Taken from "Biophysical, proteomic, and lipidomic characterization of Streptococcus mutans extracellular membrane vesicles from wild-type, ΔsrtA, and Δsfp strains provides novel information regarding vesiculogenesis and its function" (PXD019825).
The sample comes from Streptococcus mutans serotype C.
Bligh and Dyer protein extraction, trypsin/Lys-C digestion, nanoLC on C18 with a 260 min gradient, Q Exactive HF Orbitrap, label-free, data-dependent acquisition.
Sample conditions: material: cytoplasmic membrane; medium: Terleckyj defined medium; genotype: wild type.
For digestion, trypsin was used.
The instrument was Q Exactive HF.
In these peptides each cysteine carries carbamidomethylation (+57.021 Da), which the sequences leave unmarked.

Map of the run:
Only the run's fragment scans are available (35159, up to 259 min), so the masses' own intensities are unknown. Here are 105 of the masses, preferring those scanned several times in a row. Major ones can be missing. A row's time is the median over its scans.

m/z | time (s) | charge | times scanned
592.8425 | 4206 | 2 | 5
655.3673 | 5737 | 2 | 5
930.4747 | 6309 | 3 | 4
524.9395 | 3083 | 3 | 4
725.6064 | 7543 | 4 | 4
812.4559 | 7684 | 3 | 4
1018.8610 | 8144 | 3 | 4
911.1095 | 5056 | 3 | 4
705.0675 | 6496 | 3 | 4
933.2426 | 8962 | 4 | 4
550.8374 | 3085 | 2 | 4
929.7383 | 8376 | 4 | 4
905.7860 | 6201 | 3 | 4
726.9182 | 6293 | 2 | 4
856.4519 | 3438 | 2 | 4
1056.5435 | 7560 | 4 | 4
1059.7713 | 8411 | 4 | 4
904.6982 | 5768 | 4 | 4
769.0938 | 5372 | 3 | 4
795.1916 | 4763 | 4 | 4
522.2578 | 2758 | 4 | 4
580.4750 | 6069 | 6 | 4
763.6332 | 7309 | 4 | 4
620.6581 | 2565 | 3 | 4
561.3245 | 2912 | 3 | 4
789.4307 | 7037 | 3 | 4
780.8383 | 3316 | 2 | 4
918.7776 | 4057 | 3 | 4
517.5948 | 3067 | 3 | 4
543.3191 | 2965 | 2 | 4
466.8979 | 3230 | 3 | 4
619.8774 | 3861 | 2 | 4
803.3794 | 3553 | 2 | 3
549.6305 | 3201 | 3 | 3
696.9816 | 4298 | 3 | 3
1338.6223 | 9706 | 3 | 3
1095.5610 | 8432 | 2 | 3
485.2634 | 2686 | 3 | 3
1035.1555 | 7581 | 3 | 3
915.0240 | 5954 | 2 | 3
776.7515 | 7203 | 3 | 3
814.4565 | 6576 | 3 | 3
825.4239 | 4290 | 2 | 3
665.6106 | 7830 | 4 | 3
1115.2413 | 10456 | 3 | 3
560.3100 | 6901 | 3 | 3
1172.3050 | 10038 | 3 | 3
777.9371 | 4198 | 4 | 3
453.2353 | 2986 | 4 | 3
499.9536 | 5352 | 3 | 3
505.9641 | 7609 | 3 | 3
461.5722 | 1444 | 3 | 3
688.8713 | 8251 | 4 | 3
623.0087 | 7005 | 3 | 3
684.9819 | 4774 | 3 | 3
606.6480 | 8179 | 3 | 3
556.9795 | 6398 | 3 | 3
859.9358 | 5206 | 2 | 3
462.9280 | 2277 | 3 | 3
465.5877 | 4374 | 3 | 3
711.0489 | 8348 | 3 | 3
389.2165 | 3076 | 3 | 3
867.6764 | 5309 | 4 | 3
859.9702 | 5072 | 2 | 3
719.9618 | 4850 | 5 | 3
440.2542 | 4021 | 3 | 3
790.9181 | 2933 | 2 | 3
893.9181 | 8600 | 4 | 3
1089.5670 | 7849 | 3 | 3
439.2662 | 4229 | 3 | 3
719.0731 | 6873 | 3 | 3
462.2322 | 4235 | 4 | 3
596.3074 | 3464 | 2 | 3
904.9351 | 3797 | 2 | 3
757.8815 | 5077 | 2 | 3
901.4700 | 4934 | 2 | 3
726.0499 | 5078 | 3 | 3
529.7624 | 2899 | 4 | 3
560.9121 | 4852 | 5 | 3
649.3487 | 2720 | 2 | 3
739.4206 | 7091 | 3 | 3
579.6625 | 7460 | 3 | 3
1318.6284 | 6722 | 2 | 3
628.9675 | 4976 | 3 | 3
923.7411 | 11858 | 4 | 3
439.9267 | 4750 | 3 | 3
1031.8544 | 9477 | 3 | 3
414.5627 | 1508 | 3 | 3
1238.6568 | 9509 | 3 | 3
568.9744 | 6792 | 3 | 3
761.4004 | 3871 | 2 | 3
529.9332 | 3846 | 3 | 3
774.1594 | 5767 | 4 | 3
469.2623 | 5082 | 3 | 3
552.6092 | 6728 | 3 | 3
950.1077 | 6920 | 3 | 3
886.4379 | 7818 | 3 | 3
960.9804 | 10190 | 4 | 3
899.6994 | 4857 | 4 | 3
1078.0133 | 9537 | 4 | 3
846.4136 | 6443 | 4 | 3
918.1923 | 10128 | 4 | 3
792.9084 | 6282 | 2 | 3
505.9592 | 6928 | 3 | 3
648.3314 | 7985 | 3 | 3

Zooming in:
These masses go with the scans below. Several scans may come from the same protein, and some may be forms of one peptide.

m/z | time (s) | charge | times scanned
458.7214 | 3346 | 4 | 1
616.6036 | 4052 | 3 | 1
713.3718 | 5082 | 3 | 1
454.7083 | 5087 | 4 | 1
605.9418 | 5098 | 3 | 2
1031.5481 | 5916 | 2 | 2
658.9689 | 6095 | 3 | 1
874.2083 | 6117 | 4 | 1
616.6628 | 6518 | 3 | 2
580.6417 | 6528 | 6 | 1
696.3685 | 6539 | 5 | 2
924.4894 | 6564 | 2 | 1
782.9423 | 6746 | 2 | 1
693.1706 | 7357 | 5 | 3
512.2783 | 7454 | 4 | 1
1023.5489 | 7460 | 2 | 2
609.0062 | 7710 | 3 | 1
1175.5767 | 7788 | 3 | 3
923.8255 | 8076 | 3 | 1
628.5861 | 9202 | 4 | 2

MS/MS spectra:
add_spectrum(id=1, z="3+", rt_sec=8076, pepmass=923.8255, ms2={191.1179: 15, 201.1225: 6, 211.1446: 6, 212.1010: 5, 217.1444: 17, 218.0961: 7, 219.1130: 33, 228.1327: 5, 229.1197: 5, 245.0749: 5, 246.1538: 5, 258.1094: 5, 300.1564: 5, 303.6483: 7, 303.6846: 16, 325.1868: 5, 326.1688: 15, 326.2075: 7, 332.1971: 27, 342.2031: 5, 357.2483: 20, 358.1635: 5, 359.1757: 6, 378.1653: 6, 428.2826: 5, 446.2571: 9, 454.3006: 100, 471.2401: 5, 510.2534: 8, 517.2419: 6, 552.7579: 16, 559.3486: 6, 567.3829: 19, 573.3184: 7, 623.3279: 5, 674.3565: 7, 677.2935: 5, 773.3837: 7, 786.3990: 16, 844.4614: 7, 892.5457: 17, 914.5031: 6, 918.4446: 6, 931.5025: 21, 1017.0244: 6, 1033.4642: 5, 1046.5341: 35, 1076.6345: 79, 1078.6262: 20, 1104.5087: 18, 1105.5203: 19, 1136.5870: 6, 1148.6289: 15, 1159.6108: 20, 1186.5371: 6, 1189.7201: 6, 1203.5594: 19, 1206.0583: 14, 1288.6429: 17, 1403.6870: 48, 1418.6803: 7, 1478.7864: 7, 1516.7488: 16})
Ion assignments:
357.2483	y3
454.3006	y4
567.3829	y5
892.5457	y8
1076.6345	y10
1189.7201	y11
918.4446	b8
1033.4642	b9
517.2419	b9²⁺
1104.5087	b10
552.7579	b10²⁺
1203.5594	b11
191.1179	b4-H2O²⁺
1186.5371	b11-NH3
1516.7488	b14-CH4SO
300.1564	int(LDA)
326.1688	int(PLD)
342.2031	int(LDI)
378.1653	int(VDY)
510.2534	int(PSPLD)
1105.5203	b10+i
Likeliest peptide: NKGVQM(ox)MLDAVVDYLPSPLDIPPIK
Estimated probability: 0.50
Runners-up: NKGVQMM(ox)LDAVVDYLPSPLDIPPIK, probability 0.35
From: Elongation factor G (fusA, Q8DVV4)

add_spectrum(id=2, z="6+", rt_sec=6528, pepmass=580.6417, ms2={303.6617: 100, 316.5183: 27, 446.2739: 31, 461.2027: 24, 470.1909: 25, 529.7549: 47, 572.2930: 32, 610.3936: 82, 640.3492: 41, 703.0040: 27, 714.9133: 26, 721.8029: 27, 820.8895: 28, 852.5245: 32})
Ion assignments:
446.2739	y4
640.3492	y6
529.7549	y10²⁺
820.8895	y15²⁺
610.3936	b6
852.5245	b8
470.1909	int(PEEN)
572.2930	int(PMMLV)
Likeliest peptide: TAKPVILEPMMLVTITVPEENLGDVM(ox)GHVTAR as its M+1 isotope
Estimated probability: 0.55
Runners-up: none close
From: Elongation factor G (fusA, Q8DVV4), if the peptide is right

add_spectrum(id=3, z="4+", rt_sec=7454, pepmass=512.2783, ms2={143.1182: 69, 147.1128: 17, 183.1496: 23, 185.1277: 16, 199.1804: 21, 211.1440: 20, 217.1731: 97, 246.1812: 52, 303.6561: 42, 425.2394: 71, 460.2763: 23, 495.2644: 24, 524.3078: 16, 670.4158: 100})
Ion assignments:
147.1128	y1
246.1812	y2
460.2763	y4
670.4158	y6
143.1182	a2
183.1496	int(PI-CO)
185.1277	int(LA)
211.1440	int(PI)
425.2394	int(PIVD)
524.3078	int(PIVDV)
Likeliest peptide: GLIESMANGVLAGYPIVDVK
Estimated probability: 0.60
Runners-up: none close
From: Elongation factor G (fusA, Q8DVV4), if the peptide is right

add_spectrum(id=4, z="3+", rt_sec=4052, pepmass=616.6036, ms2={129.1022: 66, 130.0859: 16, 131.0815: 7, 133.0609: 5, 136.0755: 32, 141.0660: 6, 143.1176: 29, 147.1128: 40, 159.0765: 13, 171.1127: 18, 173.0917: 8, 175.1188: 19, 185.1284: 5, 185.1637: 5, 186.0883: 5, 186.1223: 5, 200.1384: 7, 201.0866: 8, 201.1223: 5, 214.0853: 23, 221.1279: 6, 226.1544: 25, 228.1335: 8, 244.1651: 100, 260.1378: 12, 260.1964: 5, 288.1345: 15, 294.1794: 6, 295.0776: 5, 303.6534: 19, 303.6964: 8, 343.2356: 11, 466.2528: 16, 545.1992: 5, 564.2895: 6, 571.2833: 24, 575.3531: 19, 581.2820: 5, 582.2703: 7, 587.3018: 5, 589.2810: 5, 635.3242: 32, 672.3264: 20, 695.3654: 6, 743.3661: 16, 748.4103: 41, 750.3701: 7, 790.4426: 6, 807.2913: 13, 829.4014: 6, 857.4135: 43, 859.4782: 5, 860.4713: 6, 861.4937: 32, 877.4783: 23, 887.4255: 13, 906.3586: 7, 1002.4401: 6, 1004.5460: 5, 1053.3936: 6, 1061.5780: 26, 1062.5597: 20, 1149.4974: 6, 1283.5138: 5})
Ion assignments:
147.1128	y1
244.1651	y2
343.2356	y3
587.3018	y5
750.3701	y6
887.4255	y7
1002.4401	y8
159.0765	b2
129.1022	y1-H2O
130.0859	y1-NH3
226.1544	y2-H2O
141.0660	b2-H2O
288.1345	b3-H2O
131.0815	a2
545.1992	int(DHYE)
136.0755	imm Y
Likeliest peptide: GTFM(ox)M(ox)VFDHYEDVPK
Estimated probability: 0.99
Runners-up: none close
From: Elongation factor G (fusA, Q8DVV4)

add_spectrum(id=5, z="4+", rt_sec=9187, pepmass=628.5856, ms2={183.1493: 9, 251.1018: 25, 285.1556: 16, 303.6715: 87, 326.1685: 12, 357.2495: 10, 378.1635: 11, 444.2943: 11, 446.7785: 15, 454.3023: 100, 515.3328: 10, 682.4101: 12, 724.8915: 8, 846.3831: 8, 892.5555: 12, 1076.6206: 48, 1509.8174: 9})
Ion assignments:
357.2495	y3
454.3023	y4
682.4101	y6
892.5555	y8
446.7785	y8²⁺
285.1556	b3
846.3831	b8
326.1685	int(PLD)
378.1635	int(VDY)
Likeliest peptide: GVQMMLDAVVDYLPSPLDIPPIK
Estimated probability: 0.90
Runners-up: none close
From: Elongation factor G (fusA, Q8DVV4)

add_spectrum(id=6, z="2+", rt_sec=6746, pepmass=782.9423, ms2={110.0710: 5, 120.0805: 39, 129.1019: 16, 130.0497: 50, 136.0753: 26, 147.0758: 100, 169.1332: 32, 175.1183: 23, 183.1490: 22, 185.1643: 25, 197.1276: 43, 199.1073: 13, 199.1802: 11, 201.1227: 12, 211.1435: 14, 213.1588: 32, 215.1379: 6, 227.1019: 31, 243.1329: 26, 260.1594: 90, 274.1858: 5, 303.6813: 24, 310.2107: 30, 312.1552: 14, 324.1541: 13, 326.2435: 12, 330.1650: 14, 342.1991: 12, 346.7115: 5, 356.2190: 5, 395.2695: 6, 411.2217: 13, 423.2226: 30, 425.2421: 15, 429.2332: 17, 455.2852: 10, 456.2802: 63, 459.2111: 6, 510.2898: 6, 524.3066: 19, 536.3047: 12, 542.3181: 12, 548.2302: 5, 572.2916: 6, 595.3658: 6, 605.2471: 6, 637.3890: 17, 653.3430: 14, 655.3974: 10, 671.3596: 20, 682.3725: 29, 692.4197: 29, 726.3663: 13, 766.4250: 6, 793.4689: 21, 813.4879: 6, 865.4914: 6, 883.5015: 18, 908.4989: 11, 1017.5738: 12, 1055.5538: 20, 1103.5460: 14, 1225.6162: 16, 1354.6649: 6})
Ion assignments:
147.0758	y1
260.1594	y2
456.2802	y4
682.3725	y6
213.1588	b2
326.2435	b3
455.2852	b4
542.3181	b5
655.3974	b6
883.5015	b8
130.0497	y1-NH3
243.1329	y2-NH3
342.1991	y3-NH3
524.3066	b5-H2O
637.3890	b6-H2O
766.4250	b7-H2O
865.4914	b8-H2O
185.1643	a2
169.1332	int(VP-CO)
197.1276	int(VP)
199.1073	int(PE-CO)
201.1227	int(SI)
227.1019	int(PE)
310.2107	int(PVI)
312.1552	int(LES-H2O)
324.1541	int(PEP)
330.1650	int(LES)
356.2190	int(ILE)
423.2226	int(VPEP)
429.2332	int(SIEV)
536.3047	int(PEPVI)
Likeliest peptide: VILESIEVPEPVIQ
Estimated probability: 0.99
Runners-up: none close
From: Elongation factor G (fusA, Q8DVV4)

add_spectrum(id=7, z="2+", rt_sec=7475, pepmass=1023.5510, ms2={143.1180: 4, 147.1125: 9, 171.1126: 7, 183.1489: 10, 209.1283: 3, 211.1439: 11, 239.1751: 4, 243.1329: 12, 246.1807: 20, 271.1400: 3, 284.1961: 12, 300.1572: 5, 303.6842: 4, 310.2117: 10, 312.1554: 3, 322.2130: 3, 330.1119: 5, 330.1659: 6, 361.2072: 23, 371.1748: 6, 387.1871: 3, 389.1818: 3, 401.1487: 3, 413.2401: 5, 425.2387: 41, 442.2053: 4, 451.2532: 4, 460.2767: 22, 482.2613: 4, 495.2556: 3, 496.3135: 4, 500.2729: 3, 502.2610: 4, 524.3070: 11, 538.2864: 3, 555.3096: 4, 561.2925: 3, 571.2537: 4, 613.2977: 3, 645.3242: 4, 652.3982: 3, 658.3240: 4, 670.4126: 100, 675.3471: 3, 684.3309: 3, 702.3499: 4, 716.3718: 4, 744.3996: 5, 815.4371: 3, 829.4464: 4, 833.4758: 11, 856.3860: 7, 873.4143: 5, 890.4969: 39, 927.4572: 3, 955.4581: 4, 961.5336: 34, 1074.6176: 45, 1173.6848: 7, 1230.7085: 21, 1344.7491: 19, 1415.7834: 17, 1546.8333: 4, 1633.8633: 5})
Ion assignments:
147.1125	y1
246.1807	y2
361.2072	y3
460.2767	y4
670.4126	y6
833.4758	y7
890.4969	y8
961.5336	y9
1074.6176	y10
1173.6848	y11
1230.7085	y12
1344.7491	y13
1415.7834	y14
1546.8333	y15
1633.8633	y16
171.1126	b2
284.1961	b3
413.2401	b4
500.2729	b5
702.3499	b7
873.4143	b9
652.3982	y6-H2O
482.2613	b5-H2O
613.2977	b6-H2O
684.3309	b7-H2O
856.3860	b9-NH3
955.4581	b10-NH3
143.1180	a2
183.1489	int(PI-CO)
211.1439	int(PI)
243.1329	int(IE)
271.1400	int(NGV)
310.2117	int(PIV)
312.1554	int(IES-H2O)
330.1659	int(IES)
389.1818	int(AGYP)
425.2387	int(PIVD)
524.3070	int(PIVDV)
Likeliest peptide: GLIESMANGVLAGYPIVDVK
Estimated probability: 0.99
Runners-up: none close
From: Elongation factor G (fusA, Q8DVV4)

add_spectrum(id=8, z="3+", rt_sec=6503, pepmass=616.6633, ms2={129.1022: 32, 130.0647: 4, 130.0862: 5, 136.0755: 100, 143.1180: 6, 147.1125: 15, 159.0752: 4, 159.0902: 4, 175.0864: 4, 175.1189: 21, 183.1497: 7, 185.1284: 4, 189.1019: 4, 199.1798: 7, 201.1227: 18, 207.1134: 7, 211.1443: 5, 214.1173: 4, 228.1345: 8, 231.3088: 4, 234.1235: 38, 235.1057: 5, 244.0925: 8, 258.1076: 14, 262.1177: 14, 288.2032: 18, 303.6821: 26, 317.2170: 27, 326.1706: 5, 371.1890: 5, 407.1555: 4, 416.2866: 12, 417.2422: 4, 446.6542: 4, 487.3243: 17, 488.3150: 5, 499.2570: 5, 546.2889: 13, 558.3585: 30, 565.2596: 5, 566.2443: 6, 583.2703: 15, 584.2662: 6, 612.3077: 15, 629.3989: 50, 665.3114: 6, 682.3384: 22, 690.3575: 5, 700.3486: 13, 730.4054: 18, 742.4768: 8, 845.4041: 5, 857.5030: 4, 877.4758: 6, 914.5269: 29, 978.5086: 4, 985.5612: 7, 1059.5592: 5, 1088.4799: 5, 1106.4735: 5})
Ion assignments:
147.1125	y1
317.2170	y3
416.2866	y4
487.3243	y5
558.3585	y6
629.3989	y7
742.4768	y8
857.5030	y9
914.5269	y10
985.5612	y11
258.1076	b2
371.1890	b3
700.3486	b6
129.1022	y1-H2O
130.0862	y1-NH3
583.2703	b5-H2O
682.3384	b6-H2O
845.4041	b7-H2O
1088.4799	b10-H2O
185.1284	int(IA)
201.1227	int(TV)
207.1134	int(YA-CO)
214.1173	int(AAA)
228.1345	int(AVG)
235.1057	int(YA)
244.0925	int(AGD)
407.1555	int(YAGD)
136.0755	imm Y
Likeliest peptide: QEIETVYAGDIAAAVGLK
Estimated probability: 0.99
Runners-up: none close
From: Elongation factor G (fusA, Q8DVV4)

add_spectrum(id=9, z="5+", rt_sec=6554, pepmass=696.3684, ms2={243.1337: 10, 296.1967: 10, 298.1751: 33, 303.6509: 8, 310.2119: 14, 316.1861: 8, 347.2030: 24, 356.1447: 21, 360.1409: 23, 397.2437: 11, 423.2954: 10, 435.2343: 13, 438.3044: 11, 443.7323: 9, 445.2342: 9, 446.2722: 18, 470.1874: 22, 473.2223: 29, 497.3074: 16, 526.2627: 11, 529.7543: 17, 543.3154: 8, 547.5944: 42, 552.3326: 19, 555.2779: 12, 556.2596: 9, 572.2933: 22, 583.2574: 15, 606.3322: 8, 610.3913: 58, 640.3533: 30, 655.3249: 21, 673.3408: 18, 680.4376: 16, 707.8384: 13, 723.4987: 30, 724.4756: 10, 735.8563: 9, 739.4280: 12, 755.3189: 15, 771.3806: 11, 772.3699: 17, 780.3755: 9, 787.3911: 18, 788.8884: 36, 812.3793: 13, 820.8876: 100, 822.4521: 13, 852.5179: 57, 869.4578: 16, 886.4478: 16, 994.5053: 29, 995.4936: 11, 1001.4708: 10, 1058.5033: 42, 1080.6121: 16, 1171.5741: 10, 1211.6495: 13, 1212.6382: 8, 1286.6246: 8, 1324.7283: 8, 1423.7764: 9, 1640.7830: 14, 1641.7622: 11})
Ion assignments:
347.2030	y3
446.2722	y4
640.3533	y6
787.3911	y7
886.4478	y8
443.7323	y8²⁺
1001.4708	y9
1058.5033	y10
529.7543	y10²⁺
1171.5741	y11
707.8384	y13²⁺
772.3699	y14²⁺
1640.7830	y15
820.8876	y15²⁺
547.5944	y15³⁺
994.5053	y27³⁺
497.3074	b5
610.3913	b6
852.5179	b8
1080.6121	b10
1211.6495	b11
606.3322	b11²⁺
1324.7283	b12
822.4521	y8-CH4SO
788.8884	y15-CH4SO²⁺
812.3793	y15-NH3²⁺
243.1337	int(LE)
298.1751	int(TVP)
310.2119	int(PVI)
316.1861	int(TIT)
356.1447	int(PEE)
360.1409	int(PMM)
423.2954	int(PVIL)
438.3044	int(KPVI)
470.1874	int(PEEN)
473.2223	int(PMML)
572.2933	int(PMMLV)
673.3408	int(PMMLVT)
Likeliest peptide: TAKPVILEPMMLVTITVPEENLGDVM(ox)GHVTAR
Estimated probability: 0.99
Runners-up: none close
From: Elongation factor G (fusA, Q8DVV4)

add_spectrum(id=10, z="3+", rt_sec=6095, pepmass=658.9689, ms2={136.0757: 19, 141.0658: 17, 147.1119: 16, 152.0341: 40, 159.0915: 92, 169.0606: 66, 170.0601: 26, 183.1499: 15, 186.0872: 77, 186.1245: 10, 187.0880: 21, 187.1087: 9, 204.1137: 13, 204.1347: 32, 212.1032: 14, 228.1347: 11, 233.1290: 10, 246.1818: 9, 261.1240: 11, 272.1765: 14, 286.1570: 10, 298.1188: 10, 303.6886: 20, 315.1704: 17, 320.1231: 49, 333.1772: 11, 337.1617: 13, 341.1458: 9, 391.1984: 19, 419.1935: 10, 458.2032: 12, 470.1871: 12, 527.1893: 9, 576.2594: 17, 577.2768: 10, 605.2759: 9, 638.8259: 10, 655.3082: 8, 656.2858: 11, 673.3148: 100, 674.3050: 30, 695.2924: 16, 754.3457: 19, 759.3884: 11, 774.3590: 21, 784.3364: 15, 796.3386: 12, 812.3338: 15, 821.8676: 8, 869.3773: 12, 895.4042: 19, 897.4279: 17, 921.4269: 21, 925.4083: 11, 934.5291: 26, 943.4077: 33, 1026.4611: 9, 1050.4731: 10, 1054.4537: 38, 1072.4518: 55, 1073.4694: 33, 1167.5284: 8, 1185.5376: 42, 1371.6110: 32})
Ion assignments:
147.1119	y1
204.1347	y2
333.1772	y3
576.2594	y5
673.3148	y6
337.1617	y6²⁺
774.3590	y7
921.4269	y8
1072.4518	y9
1185.5376	y10
1371.6110	y11
821.8676	y14²⁺
895.4042	y15²⁺
186.0872	b2
1054.4537	b9
186.1245	y2-H2O
187.1087	y2-NH3
315.1704	y3-H2O
655.3082	y6-H2O
656.2858	y6-NH3
1167.5284	y10-H2O
169.0606	b2-NH3
1026.4611	a9
212.1032	int(PN)
320.1231	int(FGD)
341.1458	int(PNE)
419.1935	int(FGDV)
458.2032	int(GDVW)
470.1871	int(PNEE)
159.0915	imm W
187.0880	b2+i
Likeliest peptide: GQFGDVWIEFTPNEEGK, carrying a sodium ion in place of a proton (+21.982 Da) at an undetermined site
Estimated probability: 0.90
Runners-up: none close
From: Elongation factor G (fusA, Q8DVV4)

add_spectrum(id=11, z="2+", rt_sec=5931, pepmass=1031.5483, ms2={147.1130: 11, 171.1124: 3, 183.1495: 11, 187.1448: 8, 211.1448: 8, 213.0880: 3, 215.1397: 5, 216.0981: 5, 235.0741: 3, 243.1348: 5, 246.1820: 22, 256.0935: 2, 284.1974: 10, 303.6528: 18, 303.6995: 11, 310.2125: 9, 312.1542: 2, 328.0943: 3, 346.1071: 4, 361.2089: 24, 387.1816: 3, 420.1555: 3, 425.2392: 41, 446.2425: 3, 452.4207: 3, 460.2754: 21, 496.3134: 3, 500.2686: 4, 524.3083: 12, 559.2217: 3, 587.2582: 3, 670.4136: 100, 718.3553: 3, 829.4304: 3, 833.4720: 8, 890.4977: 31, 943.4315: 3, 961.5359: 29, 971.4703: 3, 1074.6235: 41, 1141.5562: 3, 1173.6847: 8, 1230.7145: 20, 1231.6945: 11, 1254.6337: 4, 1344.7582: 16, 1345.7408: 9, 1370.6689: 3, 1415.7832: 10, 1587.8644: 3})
Relative to scan 7, the neutral mass is about 15.99 Da heavier. The peaks in common include that scan's y7, y8, y9, y10, y11, y12, y13 and y14. Shifted by that mass: that scan's b7 to 718.3553.
Ion assignments:
147.1130	y1
246.1820	y2
361.2089	y3
460.2754	y4
670.4136	y6
833.4720	y7
890.4977	y8
961.5359	y9
1074.6235	y10
1173.6847	y11
1230.7145	y12
1344.7582	y13
1415.7832	y14
171.1124	b2
284.1974	b3
500.2686	b5
718.3553	b7
183.1495	int(PI-CO)
211.1448	int(PI)
215.1397	int(IE-CO)
235.0741	int(SM(ox))
243.1348	int(IE)
310.2125	int(PIV)
420.1555	int(SM(ox)AN)
425.2392	int(PIVD)
524.3083	int(PIVDV)
Likeliest peptide: GLIESM(ox)ANGVLAGYPIVDVK
Estimated probability: 0.99
Runners-up: none close
From: Elongation factor G (fusA, Q8DVV4)

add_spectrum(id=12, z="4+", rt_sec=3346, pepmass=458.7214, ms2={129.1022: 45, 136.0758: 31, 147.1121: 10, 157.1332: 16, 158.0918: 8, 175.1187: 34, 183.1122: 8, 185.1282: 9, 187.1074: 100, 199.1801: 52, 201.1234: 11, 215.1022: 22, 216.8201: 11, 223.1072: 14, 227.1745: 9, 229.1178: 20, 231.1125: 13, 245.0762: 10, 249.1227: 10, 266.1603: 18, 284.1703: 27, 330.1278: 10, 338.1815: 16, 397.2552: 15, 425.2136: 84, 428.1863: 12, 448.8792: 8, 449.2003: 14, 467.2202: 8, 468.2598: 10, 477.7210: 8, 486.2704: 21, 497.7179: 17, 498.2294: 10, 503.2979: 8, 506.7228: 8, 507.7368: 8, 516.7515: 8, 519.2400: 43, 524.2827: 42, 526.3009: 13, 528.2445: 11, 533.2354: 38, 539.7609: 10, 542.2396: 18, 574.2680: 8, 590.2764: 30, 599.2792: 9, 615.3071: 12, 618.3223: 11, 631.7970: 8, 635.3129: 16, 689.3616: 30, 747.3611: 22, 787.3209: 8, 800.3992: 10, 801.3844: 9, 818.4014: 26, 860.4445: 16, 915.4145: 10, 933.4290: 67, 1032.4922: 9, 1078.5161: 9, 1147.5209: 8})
Ion assignments: no assignments
Likeliest peptide: unknown

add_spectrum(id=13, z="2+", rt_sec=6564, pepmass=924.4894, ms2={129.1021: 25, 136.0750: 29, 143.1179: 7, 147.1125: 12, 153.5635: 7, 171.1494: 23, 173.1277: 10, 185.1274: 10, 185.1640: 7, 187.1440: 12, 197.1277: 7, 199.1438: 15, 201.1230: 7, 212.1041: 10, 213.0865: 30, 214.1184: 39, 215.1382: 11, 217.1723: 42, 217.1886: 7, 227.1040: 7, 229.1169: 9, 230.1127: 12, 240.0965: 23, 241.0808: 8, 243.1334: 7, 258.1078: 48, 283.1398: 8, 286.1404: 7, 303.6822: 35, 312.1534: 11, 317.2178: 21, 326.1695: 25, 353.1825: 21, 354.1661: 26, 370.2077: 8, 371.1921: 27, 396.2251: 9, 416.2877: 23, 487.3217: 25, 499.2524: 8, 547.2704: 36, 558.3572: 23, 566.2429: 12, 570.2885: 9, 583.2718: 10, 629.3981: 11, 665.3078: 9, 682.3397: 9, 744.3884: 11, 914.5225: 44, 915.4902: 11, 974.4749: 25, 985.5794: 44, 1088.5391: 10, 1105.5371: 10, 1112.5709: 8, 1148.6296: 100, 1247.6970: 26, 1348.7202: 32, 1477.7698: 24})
Same neutral mass as scan 8, in a different charge state. Recurring here: that scan's y1, y3, y4, y5, y6, y7, y10 and y11.
Ion assignments:
147.1125	y1
317.2178	y3
416.2877	y4
487.3217	y5
558.3572	y6
629.3981	y7
914.5225	y10
985.5794	y11
1148.6296	y12
1247.6970	y13
1477.7698	y15
258.1078	b2
371.1921	b3
129.1021	y1-H2O
240.0965	b2-H2O
241.0808	b2-NH3
353.1825	b3-H2O
354.1661	b3-NH3
583.2718	b5-H2O
682.3397	b6-H2O
230.1127	a2
915.4902	precursor-H2O²⁺
173.1277	int(TV-CO)
185.1274	int(IA)
201.1230	int(TV)
214.1184	int(AAA)
215.1382	int(EI-CO)
229.1169	int(DI)
243.1334	int(EI)
286.1404	int(GDI)
136.0750	imm Y
Likeliest peptide: QEIETVYAGDIAAAVGLK
Estimated probability: 0.99
Runners-up: none close
From: Elongation factor G (fusA, Q8DVV4)

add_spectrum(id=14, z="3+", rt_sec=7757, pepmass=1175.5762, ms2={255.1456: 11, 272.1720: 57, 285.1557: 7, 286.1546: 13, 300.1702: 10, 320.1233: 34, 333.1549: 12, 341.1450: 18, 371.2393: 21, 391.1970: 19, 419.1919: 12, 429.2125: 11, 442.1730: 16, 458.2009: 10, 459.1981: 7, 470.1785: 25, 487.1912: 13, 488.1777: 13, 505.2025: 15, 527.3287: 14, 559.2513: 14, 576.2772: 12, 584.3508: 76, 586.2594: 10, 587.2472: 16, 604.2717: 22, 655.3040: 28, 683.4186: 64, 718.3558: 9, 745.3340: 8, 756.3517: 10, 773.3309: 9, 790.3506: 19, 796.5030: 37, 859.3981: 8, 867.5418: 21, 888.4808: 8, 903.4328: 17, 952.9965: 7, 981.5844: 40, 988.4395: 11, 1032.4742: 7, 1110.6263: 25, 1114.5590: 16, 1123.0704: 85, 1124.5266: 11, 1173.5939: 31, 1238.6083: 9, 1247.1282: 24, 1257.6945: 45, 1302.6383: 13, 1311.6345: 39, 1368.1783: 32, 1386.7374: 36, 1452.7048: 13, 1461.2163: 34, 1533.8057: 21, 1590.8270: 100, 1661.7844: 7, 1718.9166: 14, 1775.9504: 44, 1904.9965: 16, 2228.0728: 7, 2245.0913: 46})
Ion assignments:
272.1720	y2
371.2393	y3
527.3287	y5
584.3508	y6
683.4186	y7
796.5030	y8
867.5418	y9
981.5844	y10
1110.6263	y11
1257.6945	y12
1386.7374	y13
1533.8057	y14
1590.8270	y15
1718.9166	y16
1775.9504	y17
888.4808	y17²⁺
1904.9965	y18
952.9965	y18²⁺
1123.0704	y21²⁺
1173.5939	y22²⁺
1247.1282	y23²⁺
1311.6345	y24²⁺
1368.1783	y25²⁺
1461.2163	y26²⁺
333.1549	b3
505.2025	b5
604.2717	b6
790.3506	b7
903.4328	b8
1032.4742	b9
255.1456	y2-NH3
2228.0728	y21-NH3
1114.5590	y21-NH3²⁺
1238.6083	y23-NH3²⁺
1302.6383	y24-H2O²⁺
1452.7048	y26-NH3²⁺
1661.7844	y30-NH3²⁺
487.1912	b5-H2O
488.1777	b5-NH3
586.2594	b6-H2O
587.2472	b6-NH3
773.3309	b7-NH3
576.2772	a6
286.1546	int(VW)
300.1702	int(WI)
320.1233	int(FGD)
341.1450	int(PNE)
419.1919	int(FGDV)
429.2125	int(WIE)
458.2009	int(GDVW)
655.3040	int(PNEEGK)
Likeliest peptide: GQFGDVWIEFTPNEEGKGFEFENAIVGGVVPR
Estimated probability: 0.99
Runners-up: none close
From: Elongation factor G (fusA, Q8DVV4)

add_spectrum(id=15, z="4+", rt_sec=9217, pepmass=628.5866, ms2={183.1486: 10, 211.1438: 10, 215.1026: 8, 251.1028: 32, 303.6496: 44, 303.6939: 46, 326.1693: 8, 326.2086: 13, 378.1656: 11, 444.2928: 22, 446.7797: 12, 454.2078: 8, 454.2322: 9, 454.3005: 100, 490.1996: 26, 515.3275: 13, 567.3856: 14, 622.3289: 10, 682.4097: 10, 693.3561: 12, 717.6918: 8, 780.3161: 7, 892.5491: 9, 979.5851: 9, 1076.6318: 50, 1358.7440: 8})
The same precursor as scan 5. Recurring here: that scan's y4, y6, y8 and y8²⁺.
Ion assignments:
454.3005	y4
567.3856	y5
682.4097	y6
892.5491	y8
446.7797	y8²⁺
979.5851	y9
1076.6318	y10
183.1486	int(LP-CO)
211.1438	int(LP)
215.1026	int(VD)
326.1693	int(PLD)
378.1656	int(VDY)
Likeliest peptide: GVQMMLDAVVDYLPSPLDIPPIK
Estimated probability: 0.90
Runners-up: none close
From: Elongation factor G (fusA, Q8DVV4)

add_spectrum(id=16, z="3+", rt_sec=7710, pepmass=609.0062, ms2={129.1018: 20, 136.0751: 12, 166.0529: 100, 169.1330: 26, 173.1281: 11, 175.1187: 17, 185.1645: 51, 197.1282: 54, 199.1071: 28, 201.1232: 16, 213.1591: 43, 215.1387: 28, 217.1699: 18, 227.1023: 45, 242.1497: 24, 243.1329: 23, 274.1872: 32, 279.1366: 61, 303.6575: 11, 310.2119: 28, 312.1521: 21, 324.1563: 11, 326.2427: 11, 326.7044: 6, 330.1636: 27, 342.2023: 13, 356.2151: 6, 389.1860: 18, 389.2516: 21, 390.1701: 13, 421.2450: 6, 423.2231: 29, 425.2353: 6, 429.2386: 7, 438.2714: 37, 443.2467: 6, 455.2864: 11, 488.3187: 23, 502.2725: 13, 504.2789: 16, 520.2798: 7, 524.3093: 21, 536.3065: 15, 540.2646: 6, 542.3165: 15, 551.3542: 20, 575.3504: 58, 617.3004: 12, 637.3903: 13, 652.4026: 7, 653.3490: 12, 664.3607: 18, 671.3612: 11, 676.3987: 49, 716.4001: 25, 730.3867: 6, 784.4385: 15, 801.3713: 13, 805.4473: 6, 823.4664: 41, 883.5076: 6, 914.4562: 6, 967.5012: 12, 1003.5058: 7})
Compared with scan 6, the neutral mass is about 260.13 Da heavier. Shared peaks include that scan's b2, b3, b4, b5 and b8. Shifted by that mass: scan 6's y2 to 520.2798 (y4 here), y4 to 716.4001 (y6 here).
Ion assignments:
166.0529	y1
279.1366	y2
520.2798	y4
716.4001	y6
213.1591	b2
326.2427	b3
455.2864	b4
542.3165	b5
784.4385	b7
883.5076	b8
215.1387	y2-CH4SO
389.1860	y3-H2O
390.1701	y3-NH3
652.4026	y6-CH4SO
524.3093	b5-H2O
637.3903	b6-H2O
185.1645	a2
310.2119	int(PVI)
312.1521	int(LES-H2O)
324.1563	int(PEP)
330.1636	int(LES)
342.2023	int(IEV)
356.2151	int(ILE)
423.2231	int(VPEP)
438.2714	int(PVIQ)
443.2467	int(ILES)
536.3065	int(PEPVI)
551.3542	int(PVIQL)
664.3607	int(PEPVIQ)
Likeliest peptide: VILESIEVPEPVIQLM(ox)
Estimated probability: 0.99
Runners-up: none close
From: Elongation factor G (fusA, Q8DVV4)

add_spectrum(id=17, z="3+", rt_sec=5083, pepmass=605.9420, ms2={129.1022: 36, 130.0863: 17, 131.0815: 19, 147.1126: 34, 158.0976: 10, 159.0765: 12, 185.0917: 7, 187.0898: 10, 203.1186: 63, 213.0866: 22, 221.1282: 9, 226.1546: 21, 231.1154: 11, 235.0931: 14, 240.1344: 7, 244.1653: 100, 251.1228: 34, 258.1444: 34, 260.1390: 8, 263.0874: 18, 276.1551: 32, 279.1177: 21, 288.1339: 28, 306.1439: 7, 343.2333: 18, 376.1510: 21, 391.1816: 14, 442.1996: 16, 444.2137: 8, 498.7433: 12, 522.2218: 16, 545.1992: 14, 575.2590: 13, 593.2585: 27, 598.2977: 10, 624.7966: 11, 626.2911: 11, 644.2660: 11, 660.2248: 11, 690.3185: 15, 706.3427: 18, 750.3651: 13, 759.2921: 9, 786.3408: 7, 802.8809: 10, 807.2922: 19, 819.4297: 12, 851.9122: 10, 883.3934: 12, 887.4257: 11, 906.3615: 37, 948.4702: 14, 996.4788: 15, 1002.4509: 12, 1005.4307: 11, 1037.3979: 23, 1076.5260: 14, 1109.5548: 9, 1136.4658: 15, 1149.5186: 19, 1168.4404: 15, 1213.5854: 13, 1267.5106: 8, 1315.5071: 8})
Against scan 4, the neutral mass is about 31.98 Da lighter. Shared peaks include scan 4's b2, y1, y2, y3, y6, y7 and y8.
Ion assignments:
147.1126	y1
244.1653	y2
343.2333	y3
750.3651	y6
887.4257	y7
444.2137	y7²⁺
1002.4509	y8
1149.5186	y9
575.2590	y9²⁺
624.7966	y10²⁺
690.3185	y11²⁺
159.0765	b2
306.1439	b3
129.1022	y1-H2O
130.0863	y1-NH3
226.1546	y2-H2O
288.1339	b3-H2O
131.0815	a2
545.1992	int(DHYE)
Likeliest peptide: GTFMMVFDHYEDVPK
Estimated probability: 0.99
Runners-up: none close
From: Elongation factor G (fusA, Q8DVV4)
Probable co-eluting peptide: LPDYLHQELLAMDEK (3+, m/z 605.64): y2 276.1551, y3 391.1816, y4 522.2218, y5 593.2585, y6 706.3427, y7 819.4297, y8 948.4702, b8 996.4788, y9 1076.5260, b9 1109.5548, y10 1213.5854

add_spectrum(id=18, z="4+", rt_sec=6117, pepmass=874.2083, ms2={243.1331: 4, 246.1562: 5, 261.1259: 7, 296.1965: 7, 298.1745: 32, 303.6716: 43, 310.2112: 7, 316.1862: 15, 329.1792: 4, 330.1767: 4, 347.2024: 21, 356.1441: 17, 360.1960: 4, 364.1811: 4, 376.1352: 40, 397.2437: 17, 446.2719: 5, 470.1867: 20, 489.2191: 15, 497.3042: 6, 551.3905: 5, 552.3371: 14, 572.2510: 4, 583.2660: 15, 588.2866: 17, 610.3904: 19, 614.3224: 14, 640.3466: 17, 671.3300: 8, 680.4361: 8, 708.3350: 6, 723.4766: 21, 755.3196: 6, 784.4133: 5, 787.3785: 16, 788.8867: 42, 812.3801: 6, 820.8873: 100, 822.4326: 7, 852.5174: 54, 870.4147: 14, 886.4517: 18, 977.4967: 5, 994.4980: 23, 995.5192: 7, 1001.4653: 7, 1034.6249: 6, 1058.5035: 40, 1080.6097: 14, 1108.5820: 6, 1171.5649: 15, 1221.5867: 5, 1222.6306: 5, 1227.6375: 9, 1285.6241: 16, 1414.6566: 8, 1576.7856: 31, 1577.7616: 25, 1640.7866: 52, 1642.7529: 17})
Against scan 9, this peptide measures about 16.00 Da heavier. The peaks in common include that scan's y4, y6, y7, y8, y9, y10, y15 and y15²⁺. Shifted by that mass, divided by the ion's charge: scan 9's b11 to 1227.6375, b11²⁺ to 614.3224.
Ion assignments:
246.1562	y2
347.2024	y3
446.2719	y4
640.3466	y6
787.3785	y7
886.4517	y8
1001.4653	y9
1058.5035	y10
1285.6241	y12
1414.6566	y13
1640.7866	y15
820.8873	y15²⁺
870.4147	y16²⁺
977.4967	y18²⁺
497.3042	b5
610.3904	b6
723.4766	b7
852.5174	b8
1080.6097	b10
1227.6375	b11
614.3224	b11²⁺
330.1767	y3-NH3
994.4980	y10-CH4SO
788.8867	y15-CH4SO²⁺
812.3801	y15-NH3²⁺
243.1331	int(LE)
261.1259	int(M(ox)L)
298.1745	int(TVP)
310.2112	int(PVI)
316.1862	int(TIT)
356.1441	int(PEE)
360.1960	int(M(ox)LV)
376.1352	int(PMM(ox))
470.1867	int(PEEN)
489.2191	int(PMM(ox)L)
552.3371	int(PVILE)
583.2660	int(PEENL)
588.2866	int(PMM(ox)LV)
Likeliest peptide: TAKPVILEPMM(ox)LVTITVPEENLGDVM(ox)GHVTAR
Estimated probability: 0.90
Runners-up: TAKPVILEPM(ox)MLVTITVPEENLGDVM(ox)GHVTAR, probability 0.05
From: Elongation factor G (fusA, Q8DVV4)

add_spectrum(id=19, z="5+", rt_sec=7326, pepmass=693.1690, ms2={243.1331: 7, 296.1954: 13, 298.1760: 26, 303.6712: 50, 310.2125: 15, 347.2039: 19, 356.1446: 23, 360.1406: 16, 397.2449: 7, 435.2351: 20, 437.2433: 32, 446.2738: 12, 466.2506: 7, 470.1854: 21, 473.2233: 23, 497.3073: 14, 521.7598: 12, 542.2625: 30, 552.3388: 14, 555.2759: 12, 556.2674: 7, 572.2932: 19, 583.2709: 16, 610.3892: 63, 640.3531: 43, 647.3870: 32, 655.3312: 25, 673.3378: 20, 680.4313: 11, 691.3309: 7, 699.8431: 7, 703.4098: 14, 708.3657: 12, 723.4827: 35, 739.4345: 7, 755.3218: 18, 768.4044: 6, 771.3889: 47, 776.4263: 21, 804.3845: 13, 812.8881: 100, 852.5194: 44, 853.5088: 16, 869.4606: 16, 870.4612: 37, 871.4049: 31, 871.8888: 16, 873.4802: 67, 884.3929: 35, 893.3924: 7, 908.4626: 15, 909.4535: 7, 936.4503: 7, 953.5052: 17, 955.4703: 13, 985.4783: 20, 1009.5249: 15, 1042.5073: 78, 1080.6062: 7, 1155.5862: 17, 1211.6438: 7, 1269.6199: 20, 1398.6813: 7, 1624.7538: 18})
Compared with scan 9, this peptide measures about 16.00 Da lighter. Recurring here: scan 9's b5, b6, b8, b10, b11, y3, y4 and y6. Shifted by that mass, divided by the ion's charge: scan 9's y7 to 771.3889, y8 to 870.4612, y9 to 985.4783, y10 to 1042.5073, y10²⁺ to 521.7598.
Ion assignments:
347.2039	y3
446.2738	y4
640.3531	y6
771.3889	y7
870.4612	y8
985.4783	y9
1042.5073	y10
521.7598	y10²⁺
1155.5862	y11
1269.6199	y12
1398.6813	y13
699.8431	y13²⁺
1624.7538	y15
812.8881	y15²⁺
542.2625	y15³⁺
497.3073	b5
610.3892	b6
723.4827	b7
852.5194	b8
1080.6062	b10
1211.6438	b11
691.3309	y13-NH3²⁺
804.3845	y15-NH3²⁺
703.4098	b13-H2O²⁺
243.1331	int(LE)
298.1760	int(TVP)
310.2125	int(PVI)
356.1446	int(PEE)
360.1406	int(PMM)
470.1854	int(PEEN)
473.2233	int(PMML)
552.3388	int(PVILE)
572.2932	int(PMMLV)
583.2709	int(PEENL)
673.3378	int(PMMLVT)
Likeliest peptide: TAKPVILEPMMLVTITVPEENLGDVMGHVTAR
Estimated probability: 0.99
Runners-up: none close
From: Elongation factor G (fusA, Q8DVV4)

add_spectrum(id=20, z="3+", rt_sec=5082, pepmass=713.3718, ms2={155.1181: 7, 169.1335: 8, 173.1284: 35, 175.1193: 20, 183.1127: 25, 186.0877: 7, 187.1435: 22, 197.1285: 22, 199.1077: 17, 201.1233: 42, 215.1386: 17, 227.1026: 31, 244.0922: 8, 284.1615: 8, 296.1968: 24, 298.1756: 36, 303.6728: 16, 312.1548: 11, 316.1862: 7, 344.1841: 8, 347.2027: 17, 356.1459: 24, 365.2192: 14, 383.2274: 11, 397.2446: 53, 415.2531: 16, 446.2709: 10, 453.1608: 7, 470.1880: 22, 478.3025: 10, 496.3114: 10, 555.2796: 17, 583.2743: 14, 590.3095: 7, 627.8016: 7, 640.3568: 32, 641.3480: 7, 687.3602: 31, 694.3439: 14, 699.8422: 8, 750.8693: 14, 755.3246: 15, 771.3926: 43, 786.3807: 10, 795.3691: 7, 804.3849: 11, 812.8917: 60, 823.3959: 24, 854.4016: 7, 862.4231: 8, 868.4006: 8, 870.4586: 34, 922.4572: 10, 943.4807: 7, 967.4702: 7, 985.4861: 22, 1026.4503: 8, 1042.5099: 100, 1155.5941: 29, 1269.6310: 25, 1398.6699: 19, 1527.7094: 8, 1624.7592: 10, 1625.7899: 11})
Against scan 19, this peptide measures about 1323.72 Da lighter. Recurring here: that scan's y9, y10, y11, y12, y13, y13²⁺, y15 and y15²⁺.
Ion assignments:
175.1193	y1
347.2027	y3
446.2709	y4
640.3568	y6
771.3926	y7
870.4586	y8
985.4861	y9
1042.5099	y10
1155.5941	y11
1269.6310	y12
1398.6699	y13
699.8422	y13²⁺
1527.7094	y14
1624.7592	y15
812.8917	y15²⁺
862.4231	y16²⁺
201.1233	b2
415.2531	b4
967.4702	y9-H2O
804.3849	y15-NH3²⁺
183.1127	b2-H2O
296.1968	b3-H2O
397.2446	b4-H2O
496.3114	b5-H2O
173.1284	a2
169.1335	int(VP-CO)
187.1435	int(TI-CO)
197.1285	int(VP)
199.1077	int(PE-CO)
215.1386	int(TI)
227.1026	int(PE)
244.0922	int(EN)
298.1756	int(TVP)
316.1862	int(TIT)
356.1459	int(PEE)
470.1880	int(PEEN)
583.2743	int(PEENL)
Likeliest peptide: VTITVPEENLGDVMGHVTAR
Estimated probability: 0.99
Runners-up: none close
From: Elongation factor G (fusA, Q8DVV4)

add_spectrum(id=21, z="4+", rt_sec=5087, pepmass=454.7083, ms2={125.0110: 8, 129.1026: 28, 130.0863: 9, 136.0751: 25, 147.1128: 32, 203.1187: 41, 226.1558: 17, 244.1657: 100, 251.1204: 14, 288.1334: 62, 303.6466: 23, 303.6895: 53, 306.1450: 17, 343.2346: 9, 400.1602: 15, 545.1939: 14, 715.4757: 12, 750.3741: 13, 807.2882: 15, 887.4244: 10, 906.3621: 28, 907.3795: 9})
The same neutral mass as scan 17, in a different charge state and at about the same time. Shared peaks include that scan's b3, y1, y2, y3, y6 and y7.
Ion assignments:
147.1128	y1
244.1657	y2
343.2346	y3
750.3741	y6
887.4244	y7
306.1450	b3
129.1026	y1-H2O
130.0863	y1-NH3
226.1558	y2-H2O
288.1334	b3-H2O
400.1602	int(FDH)
136.0751	imm Y
Likeliest peptide: GTFMMVFDHYEDVPK
Estimated probability: 0.90
Runners-up: none close
From: Elongation factor G (fusA, Q8DVV4)

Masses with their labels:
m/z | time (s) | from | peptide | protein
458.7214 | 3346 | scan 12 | unknown | -
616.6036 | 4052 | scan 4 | GTFM(ox)M(ox)VFDHYEDVPK | fusA
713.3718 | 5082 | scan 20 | VTITVPEENLGDVMGHVTAR | fusA
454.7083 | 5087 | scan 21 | GTFMMVFDHYEDVPK | fusA
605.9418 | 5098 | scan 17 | GTFMMVFDHYEDVPK | fusA
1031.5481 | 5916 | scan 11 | GLIESM(ox)ANGVLAGYPIVDVK | fusA
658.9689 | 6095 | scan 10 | GQFGDVWIEFTPNEEGK, carrying a sodium ion in place of a proton (+21.982 Da) at an undetermined site | fusA
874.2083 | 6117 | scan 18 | TAKPVILEPMM(ox)LVTITVPEENLGDVM(ox)GHVTAR (site uncertain) | fusA
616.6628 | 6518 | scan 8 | QEIETVYAGDIAAAVGLK | fusA
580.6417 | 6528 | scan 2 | TAKPVILEPMMLVTITVPEENLGDVM(ox)GHVTAR as its M+1 isotope (uncertain) | fusA, if the peptide is right
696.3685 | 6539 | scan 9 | TAKPVILEPMMLVTITVPEENLGDVM(ox)GHVTAR | fusA
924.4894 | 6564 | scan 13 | QEIETVYAGDIAAAVGLK | fusA
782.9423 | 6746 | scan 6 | VILESIEVPEPVIQ | fusA
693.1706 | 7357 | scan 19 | TAKPVILEPMMLVTITVPEENLGDVMGHVTAR | fusA
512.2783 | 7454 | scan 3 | GLIESMANGVLAGYPIVDVK (uncertain) | fusA, if the peptide is right
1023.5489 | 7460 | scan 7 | GLIESMANGVLAGYPIVDVK | fusA
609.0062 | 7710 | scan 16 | VILESIEVPEPVIQLM(ox) | fusA
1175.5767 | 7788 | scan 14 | GQFGDVWIEFTPNEEGKGFEFENAIVGGVVPR | fusA
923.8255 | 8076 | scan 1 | NKGVQM(ox)MLDAVVDYLPSPLDIPPIK (site uncertain) | fusA
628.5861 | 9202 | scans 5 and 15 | GVQMMLDAVVDYLPSPLDIPPIK | fusA

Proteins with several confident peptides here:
- Scans 1, 4, 5, 6, 7, 8, 9, 10, 11, 13, 14, 15, 16, 17, 18, 19, 20 and 21: 11 peptides of Elongation factor G (fusA, Q8DVV4). These scans cover residues 264-288, 363-380, 395-410, 503-534, 543-562, 594-625 and 665-679 of its 693 residues. Scans 2 and 3 may belong here too.